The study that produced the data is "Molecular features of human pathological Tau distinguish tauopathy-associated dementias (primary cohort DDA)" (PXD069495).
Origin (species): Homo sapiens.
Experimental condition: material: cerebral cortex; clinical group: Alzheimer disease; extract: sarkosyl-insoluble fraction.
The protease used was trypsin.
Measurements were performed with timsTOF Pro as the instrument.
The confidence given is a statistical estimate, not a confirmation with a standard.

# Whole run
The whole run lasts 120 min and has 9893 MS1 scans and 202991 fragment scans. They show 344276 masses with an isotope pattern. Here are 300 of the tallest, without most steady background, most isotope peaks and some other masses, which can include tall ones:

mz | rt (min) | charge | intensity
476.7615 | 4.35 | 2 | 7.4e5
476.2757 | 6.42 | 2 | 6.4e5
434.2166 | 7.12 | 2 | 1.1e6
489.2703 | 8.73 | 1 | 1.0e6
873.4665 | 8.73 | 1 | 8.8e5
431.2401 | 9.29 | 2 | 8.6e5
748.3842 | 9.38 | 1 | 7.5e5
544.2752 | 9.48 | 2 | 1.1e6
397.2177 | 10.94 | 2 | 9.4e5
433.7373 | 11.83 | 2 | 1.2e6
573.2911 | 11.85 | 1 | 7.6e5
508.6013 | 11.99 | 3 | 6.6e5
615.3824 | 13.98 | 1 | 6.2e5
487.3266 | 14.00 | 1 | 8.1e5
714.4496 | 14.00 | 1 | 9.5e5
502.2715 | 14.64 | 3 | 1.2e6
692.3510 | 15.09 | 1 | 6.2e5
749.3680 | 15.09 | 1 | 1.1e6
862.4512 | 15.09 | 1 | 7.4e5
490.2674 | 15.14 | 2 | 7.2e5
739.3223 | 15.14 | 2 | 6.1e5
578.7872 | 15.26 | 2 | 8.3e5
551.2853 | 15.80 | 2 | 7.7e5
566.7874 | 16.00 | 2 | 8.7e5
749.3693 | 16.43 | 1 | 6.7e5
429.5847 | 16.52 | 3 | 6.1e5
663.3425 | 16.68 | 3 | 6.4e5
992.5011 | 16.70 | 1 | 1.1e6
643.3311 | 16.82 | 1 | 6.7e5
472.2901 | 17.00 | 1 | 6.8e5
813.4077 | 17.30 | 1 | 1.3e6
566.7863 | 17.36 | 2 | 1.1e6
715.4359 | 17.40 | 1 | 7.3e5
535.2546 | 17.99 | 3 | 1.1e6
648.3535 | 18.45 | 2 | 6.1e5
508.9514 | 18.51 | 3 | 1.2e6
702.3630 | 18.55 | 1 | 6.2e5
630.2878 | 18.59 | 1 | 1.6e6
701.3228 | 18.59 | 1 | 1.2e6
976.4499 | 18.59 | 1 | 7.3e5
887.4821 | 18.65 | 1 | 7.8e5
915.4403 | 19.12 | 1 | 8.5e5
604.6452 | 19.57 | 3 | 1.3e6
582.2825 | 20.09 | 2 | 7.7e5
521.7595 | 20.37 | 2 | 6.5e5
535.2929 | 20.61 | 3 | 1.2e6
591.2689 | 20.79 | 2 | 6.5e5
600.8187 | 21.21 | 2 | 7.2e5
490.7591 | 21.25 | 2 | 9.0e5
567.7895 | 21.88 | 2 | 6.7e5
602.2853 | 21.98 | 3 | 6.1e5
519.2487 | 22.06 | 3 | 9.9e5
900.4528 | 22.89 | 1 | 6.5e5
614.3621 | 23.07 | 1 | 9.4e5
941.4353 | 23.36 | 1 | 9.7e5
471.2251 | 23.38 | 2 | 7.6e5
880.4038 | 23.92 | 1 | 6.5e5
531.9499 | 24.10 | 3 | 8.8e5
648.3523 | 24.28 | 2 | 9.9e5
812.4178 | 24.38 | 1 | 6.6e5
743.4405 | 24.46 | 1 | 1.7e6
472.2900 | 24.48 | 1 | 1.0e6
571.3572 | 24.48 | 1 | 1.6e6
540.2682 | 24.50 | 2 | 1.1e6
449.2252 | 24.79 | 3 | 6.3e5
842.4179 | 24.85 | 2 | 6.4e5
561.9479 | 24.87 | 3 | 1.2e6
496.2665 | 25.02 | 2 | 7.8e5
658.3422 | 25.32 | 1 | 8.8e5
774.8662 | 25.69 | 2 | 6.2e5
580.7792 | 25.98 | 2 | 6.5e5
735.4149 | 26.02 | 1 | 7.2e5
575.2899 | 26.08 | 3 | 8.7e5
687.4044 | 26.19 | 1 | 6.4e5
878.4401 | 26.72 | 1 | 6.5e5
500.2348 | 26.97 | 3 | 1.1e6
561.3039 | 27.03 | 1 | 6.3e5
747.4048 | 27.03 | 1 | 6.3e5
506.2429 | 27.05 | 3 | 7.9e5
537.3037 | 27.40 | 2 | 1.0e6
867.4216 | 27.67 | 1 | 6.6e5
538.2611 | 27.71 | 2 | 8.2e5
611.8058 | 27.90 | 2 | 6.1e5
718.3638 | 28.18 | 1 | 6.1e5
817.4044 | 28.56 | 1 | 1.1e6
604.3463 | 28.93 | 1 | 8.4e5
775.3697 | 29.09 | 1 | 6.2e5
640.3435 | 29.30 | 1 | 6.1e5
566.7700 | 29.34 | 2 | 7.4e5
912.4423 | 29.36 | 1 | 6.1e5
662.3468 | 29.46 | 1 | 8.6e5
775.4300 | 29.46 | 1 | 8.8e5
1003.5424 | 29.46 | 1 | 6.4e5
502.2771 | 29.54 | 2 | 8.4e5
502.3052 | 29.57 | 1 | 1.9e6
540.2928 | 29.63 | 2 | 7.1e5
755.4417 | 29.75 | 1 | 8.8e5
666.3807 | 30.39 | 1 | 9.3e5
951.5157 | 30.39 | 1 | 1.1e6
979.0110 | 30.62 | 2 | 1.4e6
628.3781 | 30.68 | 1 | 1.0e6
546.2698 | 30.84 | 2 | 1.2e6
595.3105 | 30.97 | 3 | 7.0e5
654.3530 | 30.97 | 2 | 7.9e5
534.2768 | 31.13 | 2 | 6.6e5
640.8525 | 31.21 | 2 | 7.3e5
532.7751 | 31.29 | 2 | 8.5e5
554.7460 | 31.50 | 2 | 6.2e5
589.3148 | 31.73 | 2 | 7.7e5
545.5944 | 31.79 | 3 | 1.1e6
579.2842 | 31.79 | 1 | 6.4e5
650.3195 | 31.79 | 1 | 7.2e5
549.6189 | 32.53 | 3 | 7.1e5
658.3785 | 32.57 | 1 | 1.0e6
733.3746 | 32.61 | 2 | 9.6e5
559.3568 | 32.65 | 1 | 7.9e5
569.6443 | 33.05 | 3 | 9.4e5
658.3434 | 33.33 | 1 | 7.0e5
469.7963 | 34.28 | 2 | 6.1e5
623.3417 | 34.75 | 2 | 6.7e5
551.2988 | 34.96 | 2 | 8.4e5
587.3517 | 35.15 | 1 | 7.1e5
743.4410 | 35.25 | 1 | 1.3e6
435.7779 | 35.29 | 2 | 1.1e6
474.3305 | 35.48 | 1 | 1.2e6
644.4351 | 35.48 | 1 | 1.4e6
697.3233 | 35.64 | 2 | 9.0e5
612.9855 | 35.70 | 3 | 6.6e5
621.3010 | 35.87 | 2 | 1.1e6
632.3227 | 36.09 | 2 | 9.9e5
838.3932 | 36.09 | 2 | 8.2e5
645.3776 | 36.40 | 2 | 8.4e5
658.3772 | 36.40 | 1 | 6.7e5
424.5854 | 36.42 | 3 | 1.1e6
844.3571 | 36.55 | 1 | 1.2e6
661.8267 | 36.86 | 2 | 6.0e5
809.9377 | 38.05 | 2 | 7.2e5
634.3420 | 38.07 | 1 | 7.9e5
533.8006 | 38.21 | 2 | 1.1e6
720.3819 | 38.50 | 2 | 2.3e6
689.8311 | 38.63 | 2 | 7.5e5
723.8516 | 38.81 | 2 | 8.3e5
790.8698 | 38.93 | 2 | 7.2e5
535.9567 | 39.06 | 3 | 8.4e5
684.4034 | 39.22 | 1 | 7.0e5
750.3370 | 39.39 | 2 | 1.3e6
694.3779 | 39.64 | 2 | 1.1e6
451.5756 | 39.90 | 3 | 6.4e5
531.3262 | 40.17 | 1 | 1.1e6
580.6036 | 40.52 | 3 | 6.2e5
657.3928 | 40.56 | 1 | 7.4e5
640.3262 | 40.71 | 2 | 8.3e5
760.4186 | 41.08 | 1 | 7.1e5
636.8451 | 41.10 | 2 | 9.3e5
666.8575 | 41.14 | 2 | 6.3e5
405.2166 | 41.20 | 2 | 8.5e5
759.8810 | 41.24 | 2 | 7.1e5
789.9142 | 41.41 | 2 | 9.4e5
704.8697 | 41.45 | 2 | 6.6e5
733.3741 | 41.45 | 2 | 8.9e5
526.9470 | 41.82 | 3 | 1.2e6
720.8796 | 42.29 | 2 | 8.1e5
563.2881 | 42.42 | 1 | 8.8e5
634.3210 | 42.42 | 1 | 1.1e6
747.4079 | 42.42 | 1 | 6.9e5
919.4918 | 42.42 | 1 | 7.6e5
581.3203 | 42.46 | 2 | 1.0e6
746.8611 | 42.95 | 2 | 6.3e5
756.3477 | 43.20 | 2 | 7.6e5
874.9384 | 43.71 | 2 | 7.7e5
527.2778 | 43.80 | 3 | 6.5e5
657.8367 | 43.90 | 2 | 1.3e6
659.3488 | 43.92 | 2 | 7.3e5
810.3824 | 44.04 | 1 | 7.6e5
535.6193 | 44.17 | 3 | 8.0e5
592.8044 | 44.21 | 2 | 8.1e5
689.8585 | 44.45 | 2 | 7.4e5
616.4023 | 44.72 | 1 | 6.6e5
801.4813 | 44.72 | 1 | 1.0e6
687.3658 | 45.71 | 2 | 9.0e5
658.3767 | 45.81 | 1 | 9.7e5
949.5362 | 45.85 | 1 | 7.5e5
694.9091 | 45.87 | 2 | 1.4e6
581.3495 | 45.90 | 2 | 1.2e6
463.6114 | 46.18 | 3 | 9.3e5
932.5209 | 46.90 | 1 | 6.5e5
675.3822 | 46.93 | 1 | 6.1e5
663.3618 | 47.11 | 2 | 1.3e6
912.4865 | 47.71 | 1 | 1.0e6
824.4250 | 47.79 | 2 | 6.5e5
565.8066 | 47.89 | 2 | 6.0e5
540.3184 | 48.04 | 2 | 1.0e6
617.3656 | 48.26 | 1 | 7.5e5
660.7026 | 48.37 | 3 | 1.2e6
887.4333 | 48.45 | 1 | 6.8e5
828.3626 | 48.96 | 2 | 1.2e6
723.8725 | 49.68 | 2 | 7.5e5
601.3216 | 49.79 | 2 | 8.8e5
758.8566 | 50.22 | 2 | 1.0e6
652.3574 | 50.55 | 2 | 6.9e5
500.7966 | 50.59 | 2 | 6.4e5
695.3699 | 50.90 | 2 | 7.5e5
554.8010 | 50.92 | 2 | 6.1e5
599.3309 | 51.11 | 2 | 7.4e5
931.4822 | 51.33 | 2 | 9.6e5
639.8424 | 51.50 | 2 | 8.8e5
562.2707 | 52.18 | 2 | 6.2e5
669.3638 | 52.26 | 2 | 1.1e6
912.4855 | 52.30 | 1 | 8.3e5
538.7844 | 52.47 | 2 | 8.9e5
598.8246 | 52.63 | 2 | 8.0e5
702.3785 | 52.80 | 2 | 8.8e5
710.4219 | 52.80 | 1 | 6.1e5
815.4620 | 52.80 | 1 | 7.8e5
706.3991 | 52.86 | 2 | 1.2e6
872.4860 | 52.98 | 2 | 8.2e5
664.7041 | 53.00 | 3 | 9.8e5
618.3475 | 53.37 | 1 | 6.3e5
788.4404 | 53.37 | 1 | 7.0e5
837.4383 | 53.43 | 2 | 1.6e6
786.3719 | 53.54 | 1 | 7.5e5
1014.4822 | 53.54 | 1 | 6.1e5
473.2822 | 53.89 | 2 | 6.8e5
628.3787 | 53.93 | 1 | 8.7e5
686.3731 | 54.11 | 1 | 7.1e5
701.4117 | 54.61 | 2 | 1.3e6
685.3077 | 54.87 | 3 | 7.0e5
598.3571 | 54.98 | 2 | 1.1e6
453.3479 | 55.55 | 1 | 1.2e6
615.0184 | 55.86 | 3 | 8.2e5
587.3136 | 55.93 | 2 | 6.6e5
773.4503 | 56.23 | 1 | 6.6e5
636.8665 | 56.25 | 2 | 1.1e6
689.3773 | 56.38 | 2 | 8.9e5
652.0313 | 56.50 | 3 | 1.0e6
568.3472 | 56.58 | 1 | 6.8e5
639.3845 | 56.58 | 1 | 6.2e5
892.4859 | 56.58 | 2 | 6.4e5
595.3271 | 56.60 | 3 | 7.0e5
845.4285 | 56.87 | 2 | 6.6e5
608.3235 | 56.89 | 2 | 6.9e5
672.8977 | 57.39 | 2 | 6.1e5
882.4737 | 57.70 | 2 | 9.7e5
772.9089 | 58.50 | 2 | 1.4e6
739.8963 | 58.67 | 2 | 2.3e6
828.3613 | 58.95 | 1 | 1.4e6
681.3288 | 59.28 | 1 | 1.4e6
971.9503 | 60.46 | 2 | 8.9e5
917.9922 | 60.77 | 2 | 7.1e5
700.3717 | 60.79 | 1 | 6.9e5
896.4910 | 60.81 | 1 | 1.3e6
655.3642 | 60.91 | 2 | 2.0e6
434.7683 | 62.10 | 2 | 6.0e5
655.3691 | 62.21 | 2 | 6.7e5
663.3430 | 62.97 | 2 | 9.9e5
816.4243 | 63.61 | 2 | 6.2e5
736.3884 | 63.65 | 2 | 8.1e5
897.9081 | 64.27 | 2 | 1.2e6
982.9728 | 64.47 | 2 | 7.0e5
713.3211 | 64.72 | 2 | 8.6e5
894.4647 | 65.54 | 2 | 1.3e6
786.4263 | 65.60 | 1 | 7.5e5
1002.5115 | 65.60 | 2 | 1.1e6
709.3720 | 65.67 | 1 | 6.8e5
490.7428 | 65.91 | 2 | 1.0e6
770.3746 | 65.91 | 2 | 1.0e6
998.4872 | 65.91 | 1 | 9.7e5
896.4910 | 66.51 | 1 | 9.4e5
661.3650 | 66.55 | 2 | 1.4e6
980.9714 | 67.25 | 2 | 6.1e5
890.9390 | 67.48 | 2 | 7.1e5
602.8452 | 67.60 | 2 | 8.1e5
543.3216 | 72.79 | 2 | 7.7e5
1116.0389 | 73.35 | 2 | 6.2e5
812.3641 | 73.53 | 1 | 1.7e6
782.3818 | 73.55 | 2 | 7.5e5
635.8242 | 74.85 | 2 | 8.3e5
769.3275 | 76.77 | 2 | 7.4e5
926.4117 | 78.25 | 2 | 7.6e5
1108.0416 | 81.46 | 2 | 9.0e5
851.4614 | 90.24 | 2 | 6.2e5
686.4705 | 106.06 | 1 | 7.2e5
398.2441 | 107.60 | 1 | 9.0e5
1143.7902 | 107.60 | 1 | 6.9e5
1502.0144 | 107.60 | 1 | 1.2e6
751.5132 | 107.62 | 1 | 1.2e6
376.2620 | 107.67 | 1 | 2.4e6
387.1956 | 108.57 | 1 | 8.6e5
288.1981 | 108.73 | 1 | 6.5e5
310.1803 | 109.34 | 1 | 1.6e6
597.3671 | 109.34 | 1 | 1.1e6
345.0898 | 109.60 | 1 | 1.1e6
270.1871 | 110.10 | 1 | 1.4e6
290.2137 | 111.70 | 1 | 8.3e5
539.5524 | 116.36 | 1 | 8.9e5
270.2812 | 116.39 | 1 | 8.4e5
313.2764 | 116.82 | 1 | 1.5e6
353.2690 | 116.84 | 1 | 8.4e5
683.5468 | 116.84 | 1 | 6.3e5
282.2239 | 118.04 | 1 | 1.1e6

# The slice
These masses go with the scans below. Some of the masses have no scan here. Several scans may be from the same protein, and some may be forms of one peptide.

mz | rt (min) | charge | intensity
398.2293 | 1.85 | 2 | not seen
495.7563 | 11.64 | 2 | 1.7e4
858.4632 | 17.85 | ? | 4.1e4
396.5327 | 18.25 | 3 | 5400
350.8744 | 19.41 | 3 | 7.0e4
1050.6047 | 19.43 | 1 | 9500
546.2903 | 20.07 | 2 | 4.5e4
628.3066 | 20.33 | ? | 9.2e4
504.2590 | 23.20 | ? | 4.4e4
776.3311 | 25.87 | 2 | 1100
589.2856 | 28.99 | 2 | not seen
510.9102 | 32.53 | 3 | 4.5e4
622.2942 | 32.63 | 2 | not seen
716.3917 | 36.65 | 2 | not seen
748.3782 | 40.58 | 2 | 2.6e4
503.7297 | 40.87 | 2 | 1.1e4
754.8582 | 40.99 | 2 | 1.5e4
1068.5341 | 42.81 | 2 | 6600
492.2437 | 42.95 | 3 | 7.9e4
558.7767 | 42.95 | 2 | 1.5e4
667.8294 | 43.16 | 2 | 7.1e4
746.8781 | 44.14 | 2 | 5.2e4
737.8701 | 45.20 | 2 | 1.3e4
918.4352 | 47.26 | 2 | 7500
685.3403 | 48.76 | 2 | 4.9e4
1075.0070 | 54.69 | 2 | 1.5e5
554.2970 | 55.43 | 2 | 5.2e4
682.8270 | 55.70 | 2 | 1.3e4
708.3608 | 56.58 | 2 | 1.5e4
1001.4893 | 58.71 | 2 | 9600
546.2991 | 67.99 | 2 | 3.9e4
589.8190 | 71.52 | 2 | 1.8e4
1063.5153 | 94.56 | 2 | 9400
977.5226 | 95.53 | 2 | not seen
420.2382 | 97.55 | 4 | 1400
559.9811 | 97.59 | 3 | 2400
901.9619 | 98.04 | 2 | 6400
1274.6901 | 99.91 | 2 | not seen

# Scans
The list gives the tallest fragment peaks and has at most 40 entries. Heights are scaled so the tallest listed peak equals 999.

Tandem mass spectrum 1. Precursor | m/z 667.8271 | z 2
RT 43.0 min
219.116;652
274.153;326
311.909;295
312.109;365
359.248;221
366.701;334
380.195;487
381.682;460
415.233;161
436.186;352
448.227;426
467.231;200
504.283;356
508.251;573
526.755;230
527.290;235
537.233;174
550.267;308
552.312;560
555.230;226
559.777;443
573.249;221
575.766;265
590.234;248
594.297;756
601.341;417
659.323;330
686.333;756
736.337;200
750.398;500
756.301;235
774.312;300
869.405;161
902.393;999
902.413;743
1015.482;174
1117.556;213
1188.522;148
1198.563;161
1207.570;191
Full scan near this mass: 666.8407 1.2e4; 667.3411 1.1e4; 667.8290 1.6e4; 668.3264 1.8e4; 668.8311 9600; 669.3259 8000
Hits:
1) FATLSELHC[+71.0371]DK	99%
Identified fragments: y(10)++ at 594.297; y(5) at 686.333; y(7) at 902.413; b(2) at 219.116; y(8)++ at 508.251; int ELH at 380.195; y(3) at 436.186; prec-NH3++ at 659.323; y(9)-NH3++ at 550.267; y(4)-H2O at 555.230; y(4) at 573.249; int SELH at 467.231; y(8) at 1015.482; b(4)-H2O at 415.233; b(10) at 1188.522

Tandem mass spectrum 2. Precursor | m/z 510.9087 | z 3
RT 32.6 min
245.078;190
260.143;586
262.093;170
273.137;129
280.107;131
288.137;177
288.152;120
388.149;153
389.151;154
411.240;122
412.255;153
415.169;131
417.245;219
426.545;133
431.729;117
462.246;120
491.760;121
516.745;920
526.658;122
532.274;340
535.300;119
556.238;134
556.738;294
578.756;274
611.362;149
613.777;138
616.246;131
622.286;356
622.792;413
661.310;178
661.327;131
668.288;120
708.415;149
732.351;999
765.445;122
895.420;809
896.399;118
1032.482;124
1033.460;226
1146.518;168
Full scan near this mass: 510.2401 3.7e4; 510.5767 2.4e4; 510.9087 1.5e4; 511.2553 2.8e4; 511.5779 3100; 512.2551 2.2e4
Hits:
1) C[+71.0371]IPNHYAEDLER	99%
Identified fragments: y(6) at 732.351; y(8)++ at 516.745; y(7) at 895.420; a(2) at 260.143; y(10)++ 13C at 622.792; y(10)++ at 622.286; y(4) at 532.274; y(3) at 417.245; int ED at 245.078; y(5) at 661.310; b(2) at 288.137; y(9) at 1146.518; y(10)-NH3++ at 613.777; int NHY at 415.169; y(8) at 1032.482; int IPNH at 462.246

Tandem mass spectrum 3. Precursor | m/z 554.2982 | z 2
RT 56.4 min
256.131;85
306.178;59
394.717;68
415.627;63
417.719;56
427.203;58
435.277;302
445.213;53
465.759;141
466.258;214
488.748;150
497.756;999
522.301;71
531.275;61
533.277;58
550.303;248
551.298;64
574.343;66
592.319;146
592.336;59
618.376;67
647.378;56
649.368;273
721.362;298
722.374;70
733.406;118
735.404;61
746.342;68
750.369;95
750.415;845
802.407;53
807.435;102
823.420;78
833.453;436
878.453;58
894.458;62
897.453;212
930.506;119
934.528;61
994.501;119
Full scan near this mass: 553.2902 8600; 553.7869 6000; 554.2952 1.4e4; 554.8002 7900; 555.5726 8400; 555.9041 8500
Hits:
1) IPM[+15.9949]TVDFIR	99%
Identified fragments: y(8)++ at 497.756; y(6) at 750.415; y(7)-CH4SO at 833.453; y(3) at 435.277; y(5) at 649.368; y(4) at 550.303; y(7) at 897.453; y(8)-H2O++ at 488.748; y(8)-CH4SO++ at 465.759; y(8) at 994.501; y(8)-CH4SO at 930.506; prec-CH4SO++ at 522.301; y(4)-NH3 at 533.277; int PM[+15.9949]TV at 445.213

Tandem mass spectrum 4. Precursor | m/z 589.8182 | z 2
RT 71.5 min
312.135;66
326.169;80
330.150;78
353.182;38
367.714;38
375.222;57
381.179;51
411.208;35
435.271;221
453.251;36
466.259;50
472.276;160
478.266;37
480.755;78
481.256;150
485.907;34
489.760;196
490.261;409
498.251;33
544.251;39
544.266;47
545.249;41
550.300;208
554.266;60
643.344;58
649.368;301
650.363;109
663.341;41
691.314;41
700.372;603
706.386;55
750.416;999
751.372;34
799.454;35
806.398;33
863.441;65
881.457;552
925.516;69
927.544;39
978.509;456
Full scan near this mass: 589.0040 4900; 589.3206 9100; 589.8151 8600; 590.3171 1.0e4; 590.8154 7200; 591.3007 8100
Relative to scan 3, the neutral mass is about 71.04 Da heavier. Recurring here: scan 3's y(3), y(4), y(5) and y(6).
Hits:
1) SIPMTVDFIR	99%
Identified fragments: y(6) at 750.416; y(7) at 881.457; y(8) at 978.509; y(5) at 649.368; y(3) at 435.271; y(4) at 550.300; y(8)++ at 489.760; int PMT at 330.150; y(8)-H2O++ at 480.755; y(7)-H2O at 863.441; int PMTVDF at 691.314; b(4)-H2O at 411.208

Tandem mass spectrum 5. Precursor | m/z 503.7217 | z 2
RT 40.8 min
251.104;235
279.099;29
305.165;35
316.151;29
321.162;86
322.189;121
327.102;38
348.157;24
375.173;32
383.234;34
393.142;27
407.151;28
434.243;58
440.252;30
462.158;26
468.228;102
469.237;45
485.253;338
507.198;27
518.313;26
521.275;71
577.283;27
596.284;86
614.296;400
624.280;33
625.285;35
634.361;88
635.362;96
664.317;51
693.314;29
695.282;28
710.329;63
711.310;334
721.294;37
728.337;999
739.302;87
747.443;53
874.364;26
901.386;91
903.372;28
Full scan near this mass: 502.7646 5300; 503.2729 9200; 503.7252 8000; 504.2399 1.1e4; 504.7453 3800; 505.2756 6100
Hits:
1) DYNEYFR	98%
Identified fragments: y(5) at 728.337; y(4) at 614.296; y(3) at 485.253; y(5)-NH3 at 711.310; a(2) at 251.104; y(2) at 322.189; y(3)-NH3 at 468.228; y(4)-H2O at 596.284; y(5)-H2O at 710.329; y(2)-NH3 at 305.165; b(2) at 279.099; b(3) at 393.142

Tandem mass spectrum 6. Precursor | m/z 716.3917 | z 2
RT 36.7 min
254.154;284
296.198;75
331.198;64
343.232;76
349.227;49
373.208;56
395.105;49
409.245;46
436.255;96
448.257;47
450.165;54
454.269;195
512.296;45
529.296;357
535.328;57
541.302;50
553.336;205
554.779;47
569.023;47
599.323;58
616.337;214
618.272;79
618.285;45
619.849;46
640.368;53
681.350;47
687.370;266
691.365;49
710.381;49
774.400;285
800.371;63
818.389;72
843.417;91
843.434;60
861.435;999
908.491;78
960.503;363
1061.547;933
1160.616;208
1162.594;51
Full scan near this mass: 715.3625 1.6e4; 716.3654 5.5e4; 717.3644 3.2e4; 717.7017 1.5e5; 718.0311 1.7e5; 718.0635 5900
Hits:
1) LQM[+15.9949]RISAASSVPR	90%
Identified fragments: b(10) at 1061.547; y(8) at 774.400; y(7) at 687.370; y(6) at 616.337; b(11) at 1160.616; y(6)-NH3 at 599.323; b(6)++ at 373.208; b(5)-H2O at 640.368

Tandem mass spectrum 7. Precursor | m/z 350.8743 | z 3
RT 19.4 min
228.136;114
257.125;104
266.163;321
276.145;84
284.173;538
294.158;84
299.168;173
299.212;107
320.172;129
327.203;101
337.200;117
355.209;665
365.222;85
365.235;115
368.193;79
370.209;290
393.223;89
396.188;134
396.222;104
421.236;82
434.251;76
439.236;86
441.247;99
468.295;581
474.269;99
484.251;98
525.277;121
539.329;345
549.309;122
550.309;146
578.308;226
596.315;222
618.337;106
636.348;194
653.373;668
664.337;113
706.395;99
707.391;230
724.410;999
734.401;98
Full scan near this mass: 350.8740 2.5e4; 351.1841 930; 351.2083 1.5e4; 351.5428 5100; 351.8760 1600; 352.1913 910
Hits:
1) VAGVANALAHK	99%
Identified fragments: y(7) at 724.410; y(6) at 653.373; y(3) at 355.209; y(4) at 468.295; y(2) at 284.173; y(5) at 539.329; y(2)-H2O at 266.163; int ANAL at 370.209; y(7)-NH3 at 707.391; y(6)-NH3 at 636.348; y(3)-H2O at 337.200; b(3) at 228.136; int ANA at 257.125; b(4) at 327.203; int ALAH at 393.223

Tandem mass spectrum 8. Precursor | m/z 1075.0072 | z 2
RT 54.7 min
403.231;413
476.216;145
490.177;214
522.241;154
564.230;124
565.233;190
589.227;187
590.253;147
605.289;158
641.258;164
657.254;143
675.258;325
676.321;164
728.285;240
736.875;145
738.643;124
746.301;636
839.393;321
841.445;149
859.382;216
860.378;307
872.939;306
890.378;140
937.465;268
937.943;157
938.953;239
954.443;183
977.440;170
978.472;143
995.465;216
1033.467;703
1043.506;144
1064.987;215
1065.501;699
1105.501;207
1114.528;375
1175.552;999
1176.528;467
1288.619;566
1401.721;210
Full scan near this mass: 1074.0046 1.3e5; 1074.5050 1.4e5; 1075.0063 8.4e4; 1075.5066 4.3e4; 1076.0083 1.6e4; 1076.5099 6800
Hits:
1) EEEC[+71.0371]ILAC[+71.0371]RGVQGPSMER	60%
Identified fragments: b(5) at 675.258; b(7) at 859.382; y(6) at 676.321; y(4) at 522.241; b(5)-H2O at 657.254
Probably co-isolated: SADESGQALLAAGHYASDEVR [z=2] - y(3) at 403.231; b(5) at 490.177; y(5) at 605.289; y(7) at 839.393; y(9) at 1033.467; b(11) at 1043.506; y(13) at 1401.721

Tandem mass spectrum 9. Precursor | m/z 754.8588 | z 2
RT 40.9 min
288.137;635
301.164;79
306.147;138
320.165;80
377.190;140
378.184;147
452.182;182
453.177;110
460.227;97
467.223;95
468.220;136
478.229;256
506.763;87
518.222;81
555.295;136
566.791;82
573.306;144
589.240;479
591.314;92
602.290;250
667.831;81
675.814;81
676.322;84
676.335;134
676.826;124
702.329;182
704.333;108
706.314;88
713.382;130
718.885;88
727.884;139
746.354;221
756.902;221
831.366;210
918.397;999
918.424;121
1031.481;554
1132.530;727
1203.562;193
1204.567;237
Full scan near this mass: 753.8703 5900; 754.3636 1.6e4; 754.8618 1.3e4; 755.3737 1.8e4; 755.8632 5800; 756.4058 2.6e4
Hits:
1) GTFATLSELH[+15.9949]C[+71.0371]DK	55%
Identified fragments: y(7) at 918.397; y(9) at 1132.530; b(3)-H2O at 288.137; y(8) at 1031.481; y(4) at 589.240; b(5) at 478.229; y(10)++ at 602.290; y(10) 13C at 1204.567; y(6) at 831.366; y(10) at 1203.562; y(5) at 702.329; b(6)-H2O at 573.306; b(3) at 306.147; b(6) at 591.314

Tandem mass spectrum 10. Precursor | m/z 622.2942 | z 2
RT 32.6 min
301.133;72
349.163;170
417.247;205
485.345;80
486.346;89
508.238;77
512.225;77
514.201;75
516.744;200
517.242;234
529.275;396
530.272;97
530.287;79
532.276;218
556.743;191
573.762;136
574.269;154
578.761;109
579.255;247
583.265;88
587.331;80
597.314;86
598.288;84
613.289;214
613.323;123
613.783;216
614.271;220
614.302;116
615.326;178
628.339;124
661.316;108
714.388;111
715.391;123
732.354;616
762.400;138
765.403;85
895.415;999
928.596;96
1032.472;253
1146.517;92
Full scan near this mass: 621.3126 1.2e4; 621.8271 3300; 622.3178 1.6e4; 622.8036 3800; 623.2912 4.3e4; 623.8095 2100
Compared with scan 2, this peptide measures about 287.13 Da lighter. Recurring here: scan 2's y(3), y(4), y(5), y(6), y(7), y(8), y(8)++ and y(9).
Hits:
1) PNHYAEDLER	99%
Identified fragments: y(7) at 895.415; y(6) at 732.354; y(8) at 1032.472; y(8)++ 13C at 517.242; y(4) at 532.276; prec-NH3++ at 613.783; prec-H2O++ at 613.289; y(3) at 417.247; y(8)++ at 516.744; b(3) at 349.163; y(9)++ 13C at 574.269; y(9)++ at 573.762; y(5) at 661.316; y(9) at 1146.517; b(5) at 583.265; b(4) at 512.225; int HY at 301.133

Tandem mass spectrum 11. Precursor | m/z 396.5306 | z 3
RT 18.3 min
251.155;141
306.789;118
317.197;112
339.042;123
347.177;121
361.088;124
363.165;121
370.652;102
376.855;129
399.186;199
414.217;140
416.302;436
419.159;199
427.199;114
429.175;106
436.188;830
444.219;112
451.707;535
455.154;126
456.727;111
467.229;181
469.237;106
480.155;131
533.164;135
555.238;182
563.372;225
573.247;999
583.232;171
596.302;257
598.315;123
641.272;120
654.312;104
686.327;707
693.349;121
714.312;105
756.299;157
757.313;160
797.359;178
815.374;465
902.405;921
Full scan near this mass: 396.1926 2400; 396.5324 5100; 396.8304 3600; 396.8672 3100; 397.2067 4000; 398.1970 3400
Relative to scan 1, this peptide measures about 147.07 Da lighter. Shared peaks include scan 1's y(3), y(4), y(5) and y(7).
Hits:
1) ATLSELHC[+71.0371]DK	99%
Identified fragments: y(4) at 573.247; y(7) at 902.405; y(3) at 436.188; y(5) at 686.327; y(7)++ at 451.707; y(6) at 815.374; y(6)-H2O++ at 399.186; y(3)-NH3 at 419.159; y(4)-H2O at 555.238; int SELH at 467.229; y(6)-H2O at 797.359

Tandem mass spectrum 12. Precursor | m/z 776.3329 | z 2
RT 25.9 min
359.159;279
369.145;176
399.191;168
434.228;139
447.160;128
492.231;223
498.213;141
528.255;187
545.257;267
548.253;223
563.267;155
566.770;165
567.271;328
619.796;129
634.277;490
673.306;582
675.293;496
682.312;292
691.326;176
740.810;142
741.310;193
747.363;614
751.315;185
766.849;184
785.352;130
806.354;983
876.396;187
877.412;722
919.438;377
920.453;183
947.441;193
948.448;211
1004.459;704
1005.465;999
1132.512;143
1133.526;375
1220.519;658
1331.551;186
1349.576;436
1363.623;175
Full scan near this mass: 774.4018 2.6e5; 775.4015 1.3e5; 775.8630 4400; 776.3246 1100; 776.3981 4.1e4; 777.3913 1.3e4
Hits:
1) AMEN[+0.9840]GEIDQASEEK	99%
Identified fragments: y(7) at 806.354; y(11) at 1220.519; y(12)++ at 675.293; y(12) at 1349.576; y(8) at 919.438; y(5)-H2O at 545.257; y(4) at 492.231; y(13)++ 13C at 741.310; y(12)-H2O at 1331.551; y(6) at 691.326; y(5) at 563.267; y(13)++ at 740.810

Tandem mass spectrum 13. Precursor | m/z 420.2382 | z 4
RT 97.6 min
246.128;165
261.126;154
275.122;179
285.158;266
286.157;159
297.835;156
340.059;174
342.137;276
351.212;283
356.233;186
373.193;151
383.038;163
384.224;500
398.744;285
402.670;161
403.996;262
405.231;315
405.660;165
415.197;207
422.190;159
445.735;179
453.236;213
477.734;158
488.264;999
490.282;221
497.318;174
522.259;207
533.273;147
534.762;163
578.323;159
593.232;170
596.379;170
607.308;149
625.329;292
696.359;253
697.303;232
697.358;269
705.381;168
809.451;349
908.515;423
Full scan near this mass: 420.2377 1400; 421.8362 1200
Hits:
1) LGNVLVC[+71.0371]VLAHHFGK	99%
Identified fragments: y(4) at 488.264; b(4) at 384.224; y(8) at 908.515; y(7) at 809.451; y(7)++ at 405.231; y(5) at 625.329; y(3) at 351.212; b(3) at 285.158; y(6) at 696.359; a(4) at 356.233; b(5) at 497.318; b(6) at 596.379; int VC[+71.0371]V at 373.193; y(9)-NH3++ at 533.273

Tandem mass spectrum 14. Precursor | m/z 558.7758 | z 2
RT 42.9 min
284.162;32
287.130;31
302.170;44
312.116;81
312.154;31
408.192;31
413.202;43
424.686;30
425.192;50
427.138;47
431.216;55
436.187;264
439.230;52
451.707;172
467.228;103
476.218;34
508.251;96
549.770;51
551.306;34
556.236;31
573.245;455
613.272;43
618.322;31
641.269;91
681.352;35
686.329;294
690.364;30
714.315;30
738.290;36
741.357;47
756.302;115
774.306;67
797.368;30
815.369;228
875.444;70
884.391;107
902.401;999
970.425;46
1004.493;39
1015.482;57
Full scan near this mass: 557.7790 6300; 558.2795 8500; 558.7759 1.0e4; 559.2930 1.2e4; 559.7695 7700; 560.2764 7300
Compared with scan 11, this peptide measures about 71.03 Da lighter. Recurring here: that scan's y(3), y(4), y(5), y(6), y(7) and y(7)++.
Hits:
1) TLSELHC[+71.0371]DK	99%
Identified fragments: y(7) at 902.401; y(4) at 573.245; y(5) at 686.329; y(3) at 436.187; y(6) at 815.369; y(7)++ at 451.707; y(7)-H2O at 884.391; int SELH at 467.228; y(8)++ at 508.251; y(8) at 1015.482; b(4) at 431.216; prec-H2O++ at 549.770; int HC[+71.0371]D at 427.138; b(8) at 970.425; b(3) at 302.170; b(4)-H2O at 413.202; b(6) at 681.352; b(3)-H2O at 284.162; y(6)++ at 408.192; y(4)++ at 287.130; y(6)-H2O at 797.368

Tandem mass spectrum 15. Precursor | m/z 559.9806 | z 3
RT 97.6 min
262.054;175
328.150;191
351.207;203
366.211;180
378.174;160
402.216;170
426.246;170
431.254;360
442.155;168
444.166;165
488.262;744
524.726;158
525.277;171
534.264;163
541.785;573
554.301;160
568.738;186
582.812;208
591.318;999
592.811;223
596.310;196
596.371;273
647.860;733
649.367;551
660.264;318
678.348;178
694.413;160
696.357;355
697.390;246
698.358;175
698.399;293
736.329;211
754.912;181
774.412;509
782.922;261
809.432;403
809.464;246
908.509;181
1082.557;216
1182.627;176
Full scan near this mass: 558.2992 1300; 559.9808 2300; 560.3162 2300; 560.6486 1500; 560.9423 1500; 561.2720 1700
Same neutral mass as scan 13, in a different charge state and at about the same time. The peaks in common include scan 13's b(6), y(3), y(4), y(6), y(7) and y(8).
Hits:
1) LGNVLVC[+71.0371]VLAHHFGK	99%
Identified fragments: y(10)++ at 591.318; y(4) at 488.262; y(11)++ at 647.860; y(9)++ at 541.785; y(14)-NH3++ at 774.412; y(7) at 809.432; y(6) at 696.357; b(6) at 596.371; y(14)++ at 782.922; y(12)++ at 697.390; y(9) at 1082.557; y(10)-NH3++ at 582.812; y(3) at 351.207; y(8) at 908.509; b(4)-H2O at 366.211; prec-NH3+++ at 554.301

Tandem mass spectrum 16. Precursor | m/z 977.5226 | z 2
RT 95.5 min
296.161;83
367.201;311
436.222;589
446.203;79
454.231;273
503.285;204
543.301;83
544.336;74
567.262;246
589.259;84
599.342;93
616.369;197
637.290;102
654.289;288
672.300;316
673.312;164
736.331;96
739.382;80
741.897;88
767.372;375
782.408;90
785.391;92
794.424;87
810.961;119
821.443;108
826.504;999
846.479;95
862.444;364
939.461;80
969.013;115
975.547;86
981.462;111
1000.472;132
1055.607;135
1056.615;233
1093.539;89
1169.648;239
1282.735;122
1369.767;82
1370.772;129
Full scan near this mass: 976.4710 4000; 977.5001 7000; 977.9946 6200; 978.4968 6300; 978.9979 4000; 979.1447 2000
Hits:
1) [-17.0265]-QALASMSLNTQPILNLEK	99%
Identified fragments: y(7) at 826.504; b(5)-H2O at 436.222; b(8)-H2O at 767.372; b(7) at 672.300; b(4) at 367.201; b(7)-H2O at 654.289; b(5) at 454.231; b(6)-H2O at 567.262; y(10) at 1169.648; y(4) at 503.285; y(5) at 616.369; y(9) at 1055.607; b(10) at 1000.472; y(12) 13C at 1370.772; y(11) at 1282.735; prec-NH3++ at 969.013; y(15)-NH3++ at 821.443; y(5)-NH3 at 599.342; b(8) at 785.391; y(13)-H2O++ at 741.897; y(14)++ at 794.424; b(3) at 296.161; y(12) at 1369.767

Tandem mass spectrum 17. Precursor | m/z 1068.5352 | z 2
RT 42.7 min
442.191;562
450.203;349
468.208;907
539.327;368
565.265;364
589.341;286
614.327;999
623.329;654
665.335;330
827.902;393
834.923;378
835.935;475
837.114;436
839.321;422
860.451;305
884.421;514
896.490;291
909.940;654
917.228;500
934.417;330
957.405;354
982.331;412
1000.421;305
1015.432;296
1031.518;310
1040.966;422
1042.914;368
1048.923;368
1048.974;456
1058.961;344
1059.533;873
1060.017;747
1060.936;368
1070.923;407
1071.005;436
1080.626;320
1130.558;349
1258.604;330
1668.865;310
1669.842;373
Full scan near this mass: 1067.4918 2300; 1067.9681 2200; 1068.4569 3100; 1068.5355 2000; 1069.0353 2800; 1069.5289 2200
Hits:
1) GPPSEPVLTQTSEQAPSSAPR	90%
Identified fragments: y(6) at 614.327; b(5) at 468.208; prec-H2O++ at 1059.533; prec-NH3++ at 1060.017; y(16)++ at 834.923; b(6) at 565.265; b(5)-H2O at 450.203; y(11) at 1130.558; y(12) at 1258.604; y(20)-NH3++ at 1031.518; y(16) at 1668.865; b(9)-H2O at 860.451

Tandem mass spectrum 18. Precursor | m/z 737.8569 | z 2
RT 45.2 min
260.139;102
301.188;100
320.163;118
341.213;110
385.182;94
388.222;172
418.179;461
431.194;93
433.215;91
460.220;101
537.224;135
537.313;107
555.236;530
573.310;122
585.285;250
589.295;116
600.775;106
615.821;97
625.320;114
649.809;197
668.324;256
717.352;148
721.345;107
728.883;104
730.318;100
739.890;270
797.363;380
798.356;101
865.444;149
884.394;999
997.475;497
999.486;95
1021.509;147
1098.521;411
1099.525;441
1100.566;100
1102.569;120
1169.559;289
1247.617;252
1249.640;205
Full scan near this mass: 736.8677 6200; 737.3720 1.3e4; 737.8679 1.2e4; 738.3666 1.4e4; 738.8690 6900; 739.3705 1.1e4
Hits:
1) GTFATLSELHC[+71.0371]D[-18.0106]K	85%
Identified fragments: y(7) at 884.394; y(4) at 555.236; y(8) at 997.475; y(3) at 418.179; y(9) 13C at 1099.525; y(9) at 1098.521; y(6) at 797.363; y(10) at 1169.559; y(5) at 668.324; y(10)++ at 585.285; y(11)-H2O++ at 649.809; y(4)-H2O at 537.224; b(6)-H2O at 573.310; int TFA at 320.163; b(5)-H2O at 460.220

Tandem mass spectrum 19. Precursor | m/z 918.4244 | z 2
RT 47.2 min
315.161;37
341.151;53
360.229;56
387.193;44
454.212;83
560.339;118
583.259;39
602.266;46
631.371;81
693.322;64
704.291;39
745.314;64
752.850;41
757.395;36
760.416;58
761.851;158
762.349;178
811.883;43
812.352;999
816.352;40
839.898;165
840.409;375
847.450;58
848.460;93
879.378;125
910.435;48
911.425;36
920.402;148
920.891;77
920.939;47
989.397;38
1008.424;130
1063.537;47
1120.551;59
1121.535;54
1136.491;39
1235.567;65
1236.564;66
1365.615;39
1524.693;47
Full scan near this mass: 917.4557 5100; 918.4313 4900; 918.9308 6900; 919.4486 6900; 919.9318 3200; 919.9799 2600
Hits:
1) AMENGEIDQ[+0.9840]ASEEKKR	20%
2) AMEN[+0.9840]GEIDQASEEKKR	15%
Too few site-determining ions to place the modification firmly.
Identified fragments for the first candidate: b(7) at 745.314; y(7) at 847.450; b(9) at 989.397

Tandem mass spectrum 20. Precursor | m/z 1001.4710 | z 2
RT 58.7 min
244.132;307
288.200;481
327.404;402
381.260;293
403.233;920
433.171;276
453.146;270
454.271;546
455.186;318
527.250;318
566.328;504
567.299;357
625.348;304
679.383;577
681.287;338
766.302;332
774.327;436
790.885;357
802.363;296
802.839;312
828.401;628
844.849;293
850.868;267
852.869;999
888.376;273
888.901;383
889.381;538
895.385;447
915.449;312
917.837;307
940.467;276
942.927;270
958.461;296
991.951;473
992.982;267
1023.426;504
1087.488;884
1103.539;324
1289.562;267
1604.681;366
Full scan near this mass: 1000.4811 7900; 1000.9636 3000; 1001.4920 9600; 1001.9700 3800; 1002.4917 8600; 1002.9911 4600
Hits:
1) LLATGQEDSSC[+71.0371]M[+15.9949]LYDIR	99%
Identified fragments: y(14)++ at 852.869; y(3) at 403.233; y(8) at 1087.488; b(8) at 828.401; y(5) at 679.383; b(6)-H2O at 566.328; y(2) at 288.200; b(9) at 915.449; y(15)++ at 888.376; y(10) at 1289.562

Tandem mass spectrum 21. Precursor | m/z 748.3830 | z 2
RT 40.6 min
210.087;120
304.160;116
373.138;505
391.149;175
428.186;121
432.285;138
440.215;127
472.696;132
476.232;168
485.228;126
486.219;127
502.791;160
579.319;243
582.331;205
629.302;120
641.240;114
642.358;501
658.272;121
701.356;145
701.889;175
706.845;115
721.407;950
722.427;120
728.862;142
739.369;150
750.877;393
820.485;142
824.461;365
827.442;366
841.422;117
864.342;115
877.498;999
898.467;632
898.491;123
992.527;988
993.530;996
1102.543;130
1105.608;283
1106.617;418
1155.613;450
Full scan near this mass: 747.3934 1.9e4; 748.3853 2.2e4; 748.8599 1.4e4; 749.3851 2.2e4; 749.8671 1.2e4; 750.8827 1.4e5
Hits:
1) SSSELN[+0.9840]GVSTTSVVK	90%
Identified fragments: y(9) at 877.498; y(10) 13C at 993.530; y(10) at 992.527; y(7) at 721.407; b(4)-H2O at 373.138; y(11) at 1105.608; b(4) at 391.149; prec-H2O++ at 739.369; y(8) at 820.485; y(4) at 432.285; b(5)-H2O at 486.219; b(7)-H2O at 658.272

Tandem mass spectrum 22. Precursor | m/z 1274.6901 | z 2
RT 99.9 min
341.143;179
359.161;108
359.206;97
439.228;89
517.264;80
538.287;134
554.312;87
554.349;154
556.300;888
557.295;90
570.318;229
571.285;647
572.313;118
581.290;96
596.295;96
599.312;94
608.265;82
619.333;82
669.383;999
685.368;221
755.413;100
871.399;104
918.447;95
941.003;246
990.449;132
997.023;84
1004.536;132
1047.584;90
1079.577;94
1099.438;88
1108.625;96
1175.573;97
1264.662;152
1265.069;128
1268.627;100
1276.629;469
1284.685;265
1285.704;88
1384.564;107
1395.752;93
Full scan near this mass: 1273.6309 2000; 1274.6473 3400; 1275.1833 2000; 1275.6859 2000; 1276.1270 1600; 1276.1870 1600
Hits:
1) VDIEVLPQELQPALTFALPDPSR	90%
Identified fragments: b(6) at 669.383; b(5) at 556.300; y(5) at 571.285; y(12) at 1284.685; b(11) at 1264.662; b(5)-H2O at 538.287; y(7) at 755.413; y(3) at 359.206; y(13)-NH3 at 1395.752; y(18)++ at 997.023

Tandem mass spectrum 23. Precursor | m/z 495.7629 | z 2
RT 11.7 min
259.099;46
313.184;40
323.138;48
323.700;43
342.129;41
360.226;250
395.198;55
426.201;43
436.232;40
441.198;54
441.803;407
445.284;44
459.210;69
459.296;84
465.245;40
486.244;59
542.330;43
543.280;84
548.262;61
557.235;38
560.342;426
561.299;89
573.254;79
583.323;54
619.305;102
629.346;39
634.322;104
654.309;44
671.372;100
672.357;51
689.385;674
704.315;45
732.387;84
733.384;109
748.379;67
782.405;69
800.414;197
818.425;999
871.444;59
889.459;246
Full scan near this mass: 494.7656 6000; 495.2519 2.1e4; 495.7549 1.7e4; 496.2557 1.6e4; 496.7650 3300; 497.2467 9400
Hits:
1) TAEETVNVK	99%
Identified fragments: y(7) at 818.425; y(6) at 689.385; y(5) at 560.342; y(3) at 360.226; y(8) at 889.459; y(7)-H2O at 800.414; y(6)-H2O at 671.372; y(4) at 459.296; int EETV at 459.210; y(8)-H2O at 871.444; y(6)-NH3 at 672.357; y(5)-H2O at 542.330; y(8)-H2O++ at 436.232

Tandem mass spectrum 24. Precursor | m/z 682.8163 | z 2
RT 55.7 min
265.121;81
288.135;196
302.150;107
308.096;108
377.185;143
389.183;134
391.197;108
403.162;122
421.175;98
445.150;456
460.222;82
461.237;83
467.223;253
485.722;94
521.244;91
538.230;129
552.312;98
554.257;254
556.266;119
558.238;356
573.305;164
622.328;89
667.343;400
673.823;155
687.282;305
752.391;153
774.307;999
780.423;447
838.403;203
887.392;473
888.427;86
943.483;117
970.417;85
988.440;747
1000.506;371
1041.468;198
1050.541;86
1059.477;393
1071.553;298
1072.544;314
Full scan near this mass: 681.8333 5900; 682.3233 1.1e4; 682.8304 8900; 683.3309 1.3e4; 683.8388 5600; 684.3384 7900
Compared with scan 18, this peptide measures about 110.08 Da lighter. Shifted by that mass: scan 18's y(4) to 445.150 (y(3) here), y(5) to 558.238 (y(4) here), y(6) to 687.282 (y(5) here), y(7) to 774.307 (y(6) here), y(8) to 887.392 (y(7) here).
Hits:
1) GTFATLSELHC[+71.0371]D	99%
Identified fragments: y(6) at 774.307; y(8) at 988.440; y(7) at 887.392; y(3) at 445.150; y(9) at 1059.477; y(4) at 558.238; y(5) at 687.282; int SELH at 467.223; y(9)-H2O at 1041.468; b(3)-H2O at 288.135; b(6)-H2O at 573.305; b(4) at 377.185; y(8)-H2O++ at 485.722; b(5)-H2O at 460.222

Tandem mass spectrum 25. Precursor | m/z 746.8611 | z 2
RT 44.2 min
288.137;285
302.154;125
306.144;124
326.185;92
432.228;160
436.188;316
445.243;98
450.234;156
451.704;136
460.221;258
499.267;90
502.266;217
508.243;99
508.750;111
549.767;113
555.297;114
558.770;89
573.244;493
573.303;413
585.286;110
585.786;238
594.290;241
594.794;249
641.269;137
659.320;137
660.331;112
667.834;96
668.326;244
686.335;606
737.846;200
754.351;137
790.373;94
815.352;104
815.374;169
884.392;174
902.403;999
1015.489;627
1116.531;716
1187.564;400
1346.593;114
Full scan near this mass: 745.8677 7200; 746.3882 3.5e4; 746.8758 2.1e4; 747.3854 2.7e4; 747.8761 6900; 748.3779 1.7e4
Relative to scan 18, the neutral mass is about 18.01 Da heavier. Shifted by that mass: scan 18's y(3) to 436.188, y(4) to 573.244, y(5) to 686.335, y(6) to 815.374, y(7) to 902.403.
Hits:
1) GTFATLSELHC[+71.0371]DK	99%
Identified fragments: y(7) at 902.403; y(9) at 1116.531; y(8) at 1015.489; y(5) at 686.335; y(4) at 573.244; b(6)-H2O at 573.303; y(10) at 1187.564; y(3) at 436.188; b(3)-H2O at 288.137; b(5)-H2O at 460.221; y(10)++ 13C at 594.794; y(5)-H2O at 668.326; y(10)++ at 594.290; y(10)-NH3++ at 585.786; prec-H2O++ at 737.846; y(7)-H2O at 884.392; y(6) at 815.374; y(11)-NH3++ at 659.320; y(7)++ at 451.704; b(3) at 306.144; b(12) at 1346.593; y(9)-H2O++ at 549.767; b(7)-H2O at 660.331; y(10)-H2O++ at 585.286; y(8)++ at 508.243; y(11)++ at 667.834; y(9)++ at 558.770

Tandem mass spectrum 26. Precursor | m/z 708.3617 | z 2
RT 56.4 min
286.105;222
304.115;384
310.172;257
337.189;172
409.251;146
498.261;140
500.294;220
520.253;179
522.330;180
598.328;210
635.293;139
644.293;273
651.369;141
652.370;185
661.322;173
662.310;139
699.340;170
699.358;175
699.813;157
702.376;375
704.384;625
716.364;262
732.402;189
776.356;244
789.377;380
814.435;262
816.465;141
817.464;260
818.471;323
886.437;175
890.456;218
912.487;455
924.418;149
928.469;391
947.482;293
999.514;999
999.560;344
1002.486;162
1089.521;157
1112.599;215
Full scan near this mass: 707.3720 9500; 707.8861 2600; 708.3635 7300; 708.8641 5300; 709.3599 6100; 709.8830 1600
Hits:
1) SDTIANYELVYK	99%
Identified fragments: y(8) at 999.514; y(7) at 928.469; b(3) at 304.115; y(6) at 814.435; y(2) at 310.172; b(3)-H2O at 286.105; y(9) at 1112.599; y(10)-H2O++ at 598.328; y(4) at 522.330; prec-H2O++ at 699.358; b(10)-NH3 at 1089.521; y(3) at 409.251; y(5) at 651.369

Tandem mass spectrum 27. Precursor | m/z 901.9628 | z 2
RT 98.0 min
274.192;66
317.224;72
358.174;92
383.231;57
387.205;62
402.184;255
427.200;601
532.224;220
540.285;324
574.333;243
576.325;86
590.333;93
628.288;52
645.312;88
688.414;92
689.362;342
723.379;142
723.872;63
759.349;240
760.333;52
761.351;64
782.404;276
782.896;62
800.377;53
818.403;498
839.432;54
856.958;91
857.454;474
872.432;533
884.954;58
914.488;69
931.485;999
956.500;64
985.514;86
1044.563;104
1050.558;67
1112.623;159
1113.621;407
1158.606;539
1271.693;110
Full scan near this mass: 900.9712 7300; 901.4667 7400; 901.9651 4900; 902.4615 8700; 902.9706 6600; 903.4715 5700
Hits:
1) [-17.0265]-QFVC[+71.0371]INILEDTQAVR	99%
Identified fragments: y(8) at 931.485; y(10) at 1158.606; b(7) at 872.432; y(7) at 818.403; y(6) at 689.362; int C[+71.0371]IN at 402.184; y(5) at 574.333; b(6) at 759.349; b(4) at 532.224; y(12)++ at 723.379; y(11) at 1271.693; y(9) at 1044.563; b(3) at 358.174; b(5) at 645.312; b(8) at 985.514; y(2) at 274.192; int VC[+71.0371]I at 387.205; y(7)-H2O at 800.377; b(5)-NH3 at 628.288

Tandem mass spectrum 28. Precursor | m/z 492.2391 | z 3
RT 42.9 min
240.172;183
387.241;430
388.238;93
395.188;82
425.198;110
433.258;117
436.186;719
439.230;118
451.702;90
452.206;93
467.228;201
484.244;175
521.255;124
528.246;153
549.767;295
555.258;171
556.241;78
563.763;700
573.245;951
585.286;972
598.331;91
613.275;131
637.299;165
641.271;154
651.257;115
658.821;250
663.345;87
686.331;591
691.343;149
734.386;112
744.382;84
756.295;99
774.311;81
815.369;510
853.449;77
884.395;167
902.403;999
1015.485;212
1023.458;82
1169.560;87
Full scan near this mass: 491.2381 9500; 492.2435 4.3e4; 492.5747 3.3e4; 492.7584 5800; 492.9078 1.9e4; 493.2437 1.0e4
Hits: no peptide assigned

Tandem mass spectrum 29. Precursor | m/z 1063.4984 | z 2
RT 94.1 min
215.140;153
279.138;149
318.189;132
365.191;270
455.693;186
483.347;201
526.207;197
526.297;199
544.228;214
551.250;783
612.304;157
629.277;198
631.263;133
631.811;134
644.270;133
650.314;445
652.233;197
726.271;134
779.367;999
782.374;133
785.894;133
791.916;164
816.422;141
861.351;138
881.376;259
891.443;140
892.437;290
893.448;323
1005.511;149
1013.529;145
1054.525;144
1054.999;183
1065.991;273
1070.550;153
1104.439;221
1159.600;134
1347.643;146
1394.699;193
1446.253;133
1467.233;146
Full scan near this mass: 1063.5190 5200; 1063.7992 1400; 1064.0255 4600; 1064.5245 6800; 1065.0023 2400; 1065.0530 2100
Hits:
1) ELGEDSTFGNALIEVGESMK	90%
Identified fragments: y(7) at 779.367; y(5) at 551.250; y(6) at 650.314; y(8) 13C at 893.448; y(8) at 892.437; y(3) at 365.191; b(11)-NH3 at 1104.439; b(5) at 544.228; b(5)-H2O at 526.207; y(13) at 1394.699; prec-NH3++ at 1054.999; a(2) at 215.140; y(9) at 1005.511; b(13) at 1347.643; b(8)-H2O at 861.351; b(6) at 631.263

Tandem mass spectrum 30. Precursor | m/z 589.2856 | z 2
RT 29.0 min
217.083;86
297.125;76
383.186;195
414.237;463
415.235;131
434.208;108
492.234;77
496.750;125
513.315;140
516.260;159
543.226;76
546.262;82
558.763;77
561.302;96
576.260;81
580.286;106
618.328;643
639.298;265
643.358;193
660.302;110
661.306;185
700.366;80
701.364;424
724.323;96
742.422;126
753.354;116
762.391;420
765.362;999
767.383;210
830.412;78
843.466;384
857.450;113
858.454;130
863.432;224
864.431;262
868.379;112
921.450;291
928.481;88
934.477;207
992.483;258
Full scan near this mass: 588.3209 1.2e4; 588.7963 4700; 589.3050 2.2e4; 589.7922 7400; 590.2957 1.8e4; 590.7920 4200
Hits:
1) [-17.0265]-QAVEKFEESK	90%
Identified fragments: y(5) at 639.298; y(6) at 767.383; prec-H2O++ at 580.286; y(4) at 492.234

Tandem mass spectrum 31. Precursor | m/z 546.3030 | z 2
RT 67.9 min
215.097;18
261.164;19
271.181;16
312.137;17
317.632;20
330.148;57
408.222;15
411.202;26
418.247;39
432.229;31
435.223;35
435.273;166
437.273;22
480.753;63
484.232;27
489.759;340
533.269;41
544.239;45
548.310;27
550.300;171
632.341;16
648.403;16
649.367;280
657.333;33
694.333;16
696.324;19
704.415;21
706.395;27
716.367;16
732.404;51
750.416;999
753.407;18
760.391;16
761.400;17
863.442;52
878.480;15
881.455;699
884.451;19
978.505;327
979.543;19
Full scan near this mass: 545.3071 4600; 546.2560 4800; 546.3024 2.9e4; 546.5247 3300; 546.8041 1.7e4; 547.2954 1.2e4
Compared with scan 3, the neutral mass is about 15.99 Da lighter. Shared peaks include that scan's y(3), y(4), y(5) and y(6). Moved by the same mass, divided by the ion's charge: scan 3's y(7) to 881.455, y(8) to 978.505, y(8)++ to 489.759.
Hits:
1) IPMTVDFIR	99%
Identified fragments: y(6) at 750.416; y(7) at 881.455; y(8)++ at 489.759; y(8) at 978.505; y(5) at 649.367; y(4) at 550.300; y(3) at 435.273; y(8)-H2O++ at 480.753; int PMT at 330.148; y(7)-H2O at 863.442; y(6)-H2O at 732.404; y(4)-NH3 at 533.269; y(3)-NH3 at 418.247; b(6) at 657.333; y(7)-H2O++ at 432.229; int PMT-H2O at 312.137; y(2)-NH3 at 271.181; y(5)-NH3 at 632.341

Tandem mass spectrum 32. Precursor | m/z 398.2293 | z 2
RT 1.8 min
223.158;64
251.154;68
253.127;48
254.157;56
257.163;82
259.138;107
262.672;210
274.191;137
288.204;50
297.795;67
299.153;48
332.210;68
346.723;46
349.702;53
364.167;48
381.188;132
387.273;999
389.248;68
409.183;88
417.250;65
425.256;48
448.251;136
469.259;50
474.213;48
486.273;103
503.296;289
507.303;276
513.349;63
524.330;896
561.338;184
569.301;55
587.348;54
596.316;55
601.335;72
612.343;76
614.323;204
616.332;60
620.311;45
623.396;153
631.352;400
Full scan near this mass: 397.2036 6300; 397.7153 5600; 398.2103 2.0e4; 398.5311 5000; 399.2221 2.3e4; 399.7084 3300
Hits:
1) GDVHIVR	95%
Identified fragments: y(3) at 387.273; y(4) at 524.330; y(4)-NH3 at 507.303; y(4)++ at 262.672; y(5) at 623.396; y(2) at 274.191; a(4) at 381.188; b(4) at 409.183; y(2)-NH3 at 257.163; y(4)-NH3++ at 254.157

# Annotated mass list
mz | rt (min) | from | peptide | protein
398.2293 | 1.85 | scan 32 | GDVHIVR | VPS29
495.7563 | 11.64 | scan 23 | TAEETVNVK | WDR47
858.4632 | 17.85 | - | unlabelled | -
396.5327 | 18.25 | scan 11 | ATLSELHC[+71.0371]DK | HBB (or a close relative)
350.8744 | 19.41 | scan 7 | VAGVANALAHK | HBB (or a close relative)
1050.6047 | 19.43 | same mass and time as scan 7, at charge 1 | VAGVANALAHK | HBB (or a close relative)
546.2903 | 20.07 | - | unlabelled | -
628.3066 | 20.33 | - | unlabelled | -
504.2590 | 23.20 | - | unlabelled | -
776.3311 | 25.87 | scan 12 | AMEN[+0.9840]GEIDQASEEK | OSBPL1A
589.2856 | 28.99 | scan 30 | [-17.0265]-QAVEKFEESK | SH3GL3
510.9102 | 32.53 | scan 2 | C[+71.0371]IPNHYAEDLER | HPRT1
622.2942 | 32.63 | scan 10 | PNHYAEDLER | HPRT1
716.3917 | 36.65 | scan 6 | LQM[+15.9949]RISAASSVPR | SH3GL3
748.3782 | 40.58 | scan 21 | SSSELN[+0.9840]GVSTTSVVK | SH3GL3
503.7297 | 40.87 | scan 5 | DYNEYFR | HPRT1 (or a close relative)
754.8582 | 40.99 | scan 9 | GTFATLSELH[+15.9949]C[+71.0371]DK (uncertain) | HBB (or a close relative), if the peptide is right
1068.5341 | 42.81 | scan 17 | GPPSEPVLTQTSEQAPSSAPR | PTPRD
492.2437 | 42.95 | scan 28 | unlabelled | -
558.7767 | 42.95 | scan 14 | TLSELHC[+71.0371]DK | HBB (or a close relative)
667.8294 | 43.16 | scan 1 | FATLSELHC[+71.0371]DK | HBB (or a close relative)
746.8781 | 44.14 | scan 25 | GTFATLSELHC[+71.0371]DK | HBB (or a close relative)
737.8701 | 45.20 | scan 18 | GTFATLSELHC[+71.0371]D[-18.0106]K | HBB (or a close relative)
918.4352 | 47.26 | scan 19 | AMENGEIDQ[+0.9840]ASEEKKR (only a guess) | OSBPL1A, if the peptide is right
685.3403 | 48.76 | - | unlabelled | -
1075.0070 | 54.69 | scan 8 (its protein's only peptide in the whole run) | EEEC[+71.0371]ILAC[+71.0371]RGVQGPSMER (uncertain) | SPINT1, if the peptide is right (rests on one peptide)
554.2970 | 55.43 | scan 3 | IPM[+15.9949]TVDFIR | HPRT1
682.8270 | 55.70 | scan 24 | GTFATLSELHC[+71.0371]D | HBB (or a close relative)
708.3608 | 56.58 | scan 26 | SDTIANYELVYK | PTPRD
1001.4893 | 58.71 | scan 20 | LLATGQEDSSC[+71.0371]M[+15.9949]LYDIR | WDR47
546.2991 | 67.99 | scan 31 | IPMTVDFIR | HPRT1
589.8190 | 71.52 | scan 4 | SIPMTVDFIR | HPRT1
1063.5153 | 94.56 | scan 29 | ELGEDSTFGNALIEVGESMK | SH3GL3
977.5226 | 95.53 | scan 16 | [-17.0265]-QALASMSLNTQPILNLEK | MADD
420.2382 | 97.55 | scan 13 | LGNVLVC[+71.0371]VLAHHFGK | HBB (or a close relative)
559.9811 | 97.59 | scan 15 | LGNVLVC[+71.0371]VLAHHFGK | HBB (or a close relative)
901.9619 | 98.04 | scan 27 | [-17.0265]-QFVC[+71.0371]INILEDTQAVR | WDR47
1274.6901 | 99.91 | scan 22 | VDIEVLPQELQPALTFALPDPSR | MADD

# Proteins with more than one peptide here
- Scans 1, 7, 11, 13, 14, 15, 18, 24 and 25: 7 peptides of Hemoglobin subunit beta (HBB, P68871). These scans cover residues 84-96, 107-121 and 135-145 of its 147 residues. 1 of the peptides could also come from a close relative. Scan 9 may belong here too.
- Scans 2, 3, 4, 5, 10 and 31: 5 peptides of Hypoxanthine-guanine phosphoribosyltransferase (HPRT1, P00492). These scans cover residues 23-34, 92-101 and 194-200 of its 218 residues. 1 of the peptides could also come from a close relative.
- Scans 6, 21, 29 and 30: 4 peptides of Endophilin-A3 (SH3GL3, Q99963). These scans cover residues 103-122, 185-194, 240-252 and 263-277 of its 347 residues.
- Scans 16 and 22: 2 peptides of MAP kinase-activating death domain protein (MADD, Q8WXG6). These scans cover residues 267-289 and 430-447 of its 1647 residues.
- Scans 17 and 26: 2 peptides of Receptor-type tyrosine-protein phosphatase delta (PTPRD, P23468). These scans cover residues 402-422 and 541-552 of its 1912 residues.
- Scans 20, 23 and 27: 3 peptides of WD repeat-containing protein 47 (WDR47, O94967). These scans cover residues 2-10, 596-610 and 814-830 of its 919 residues.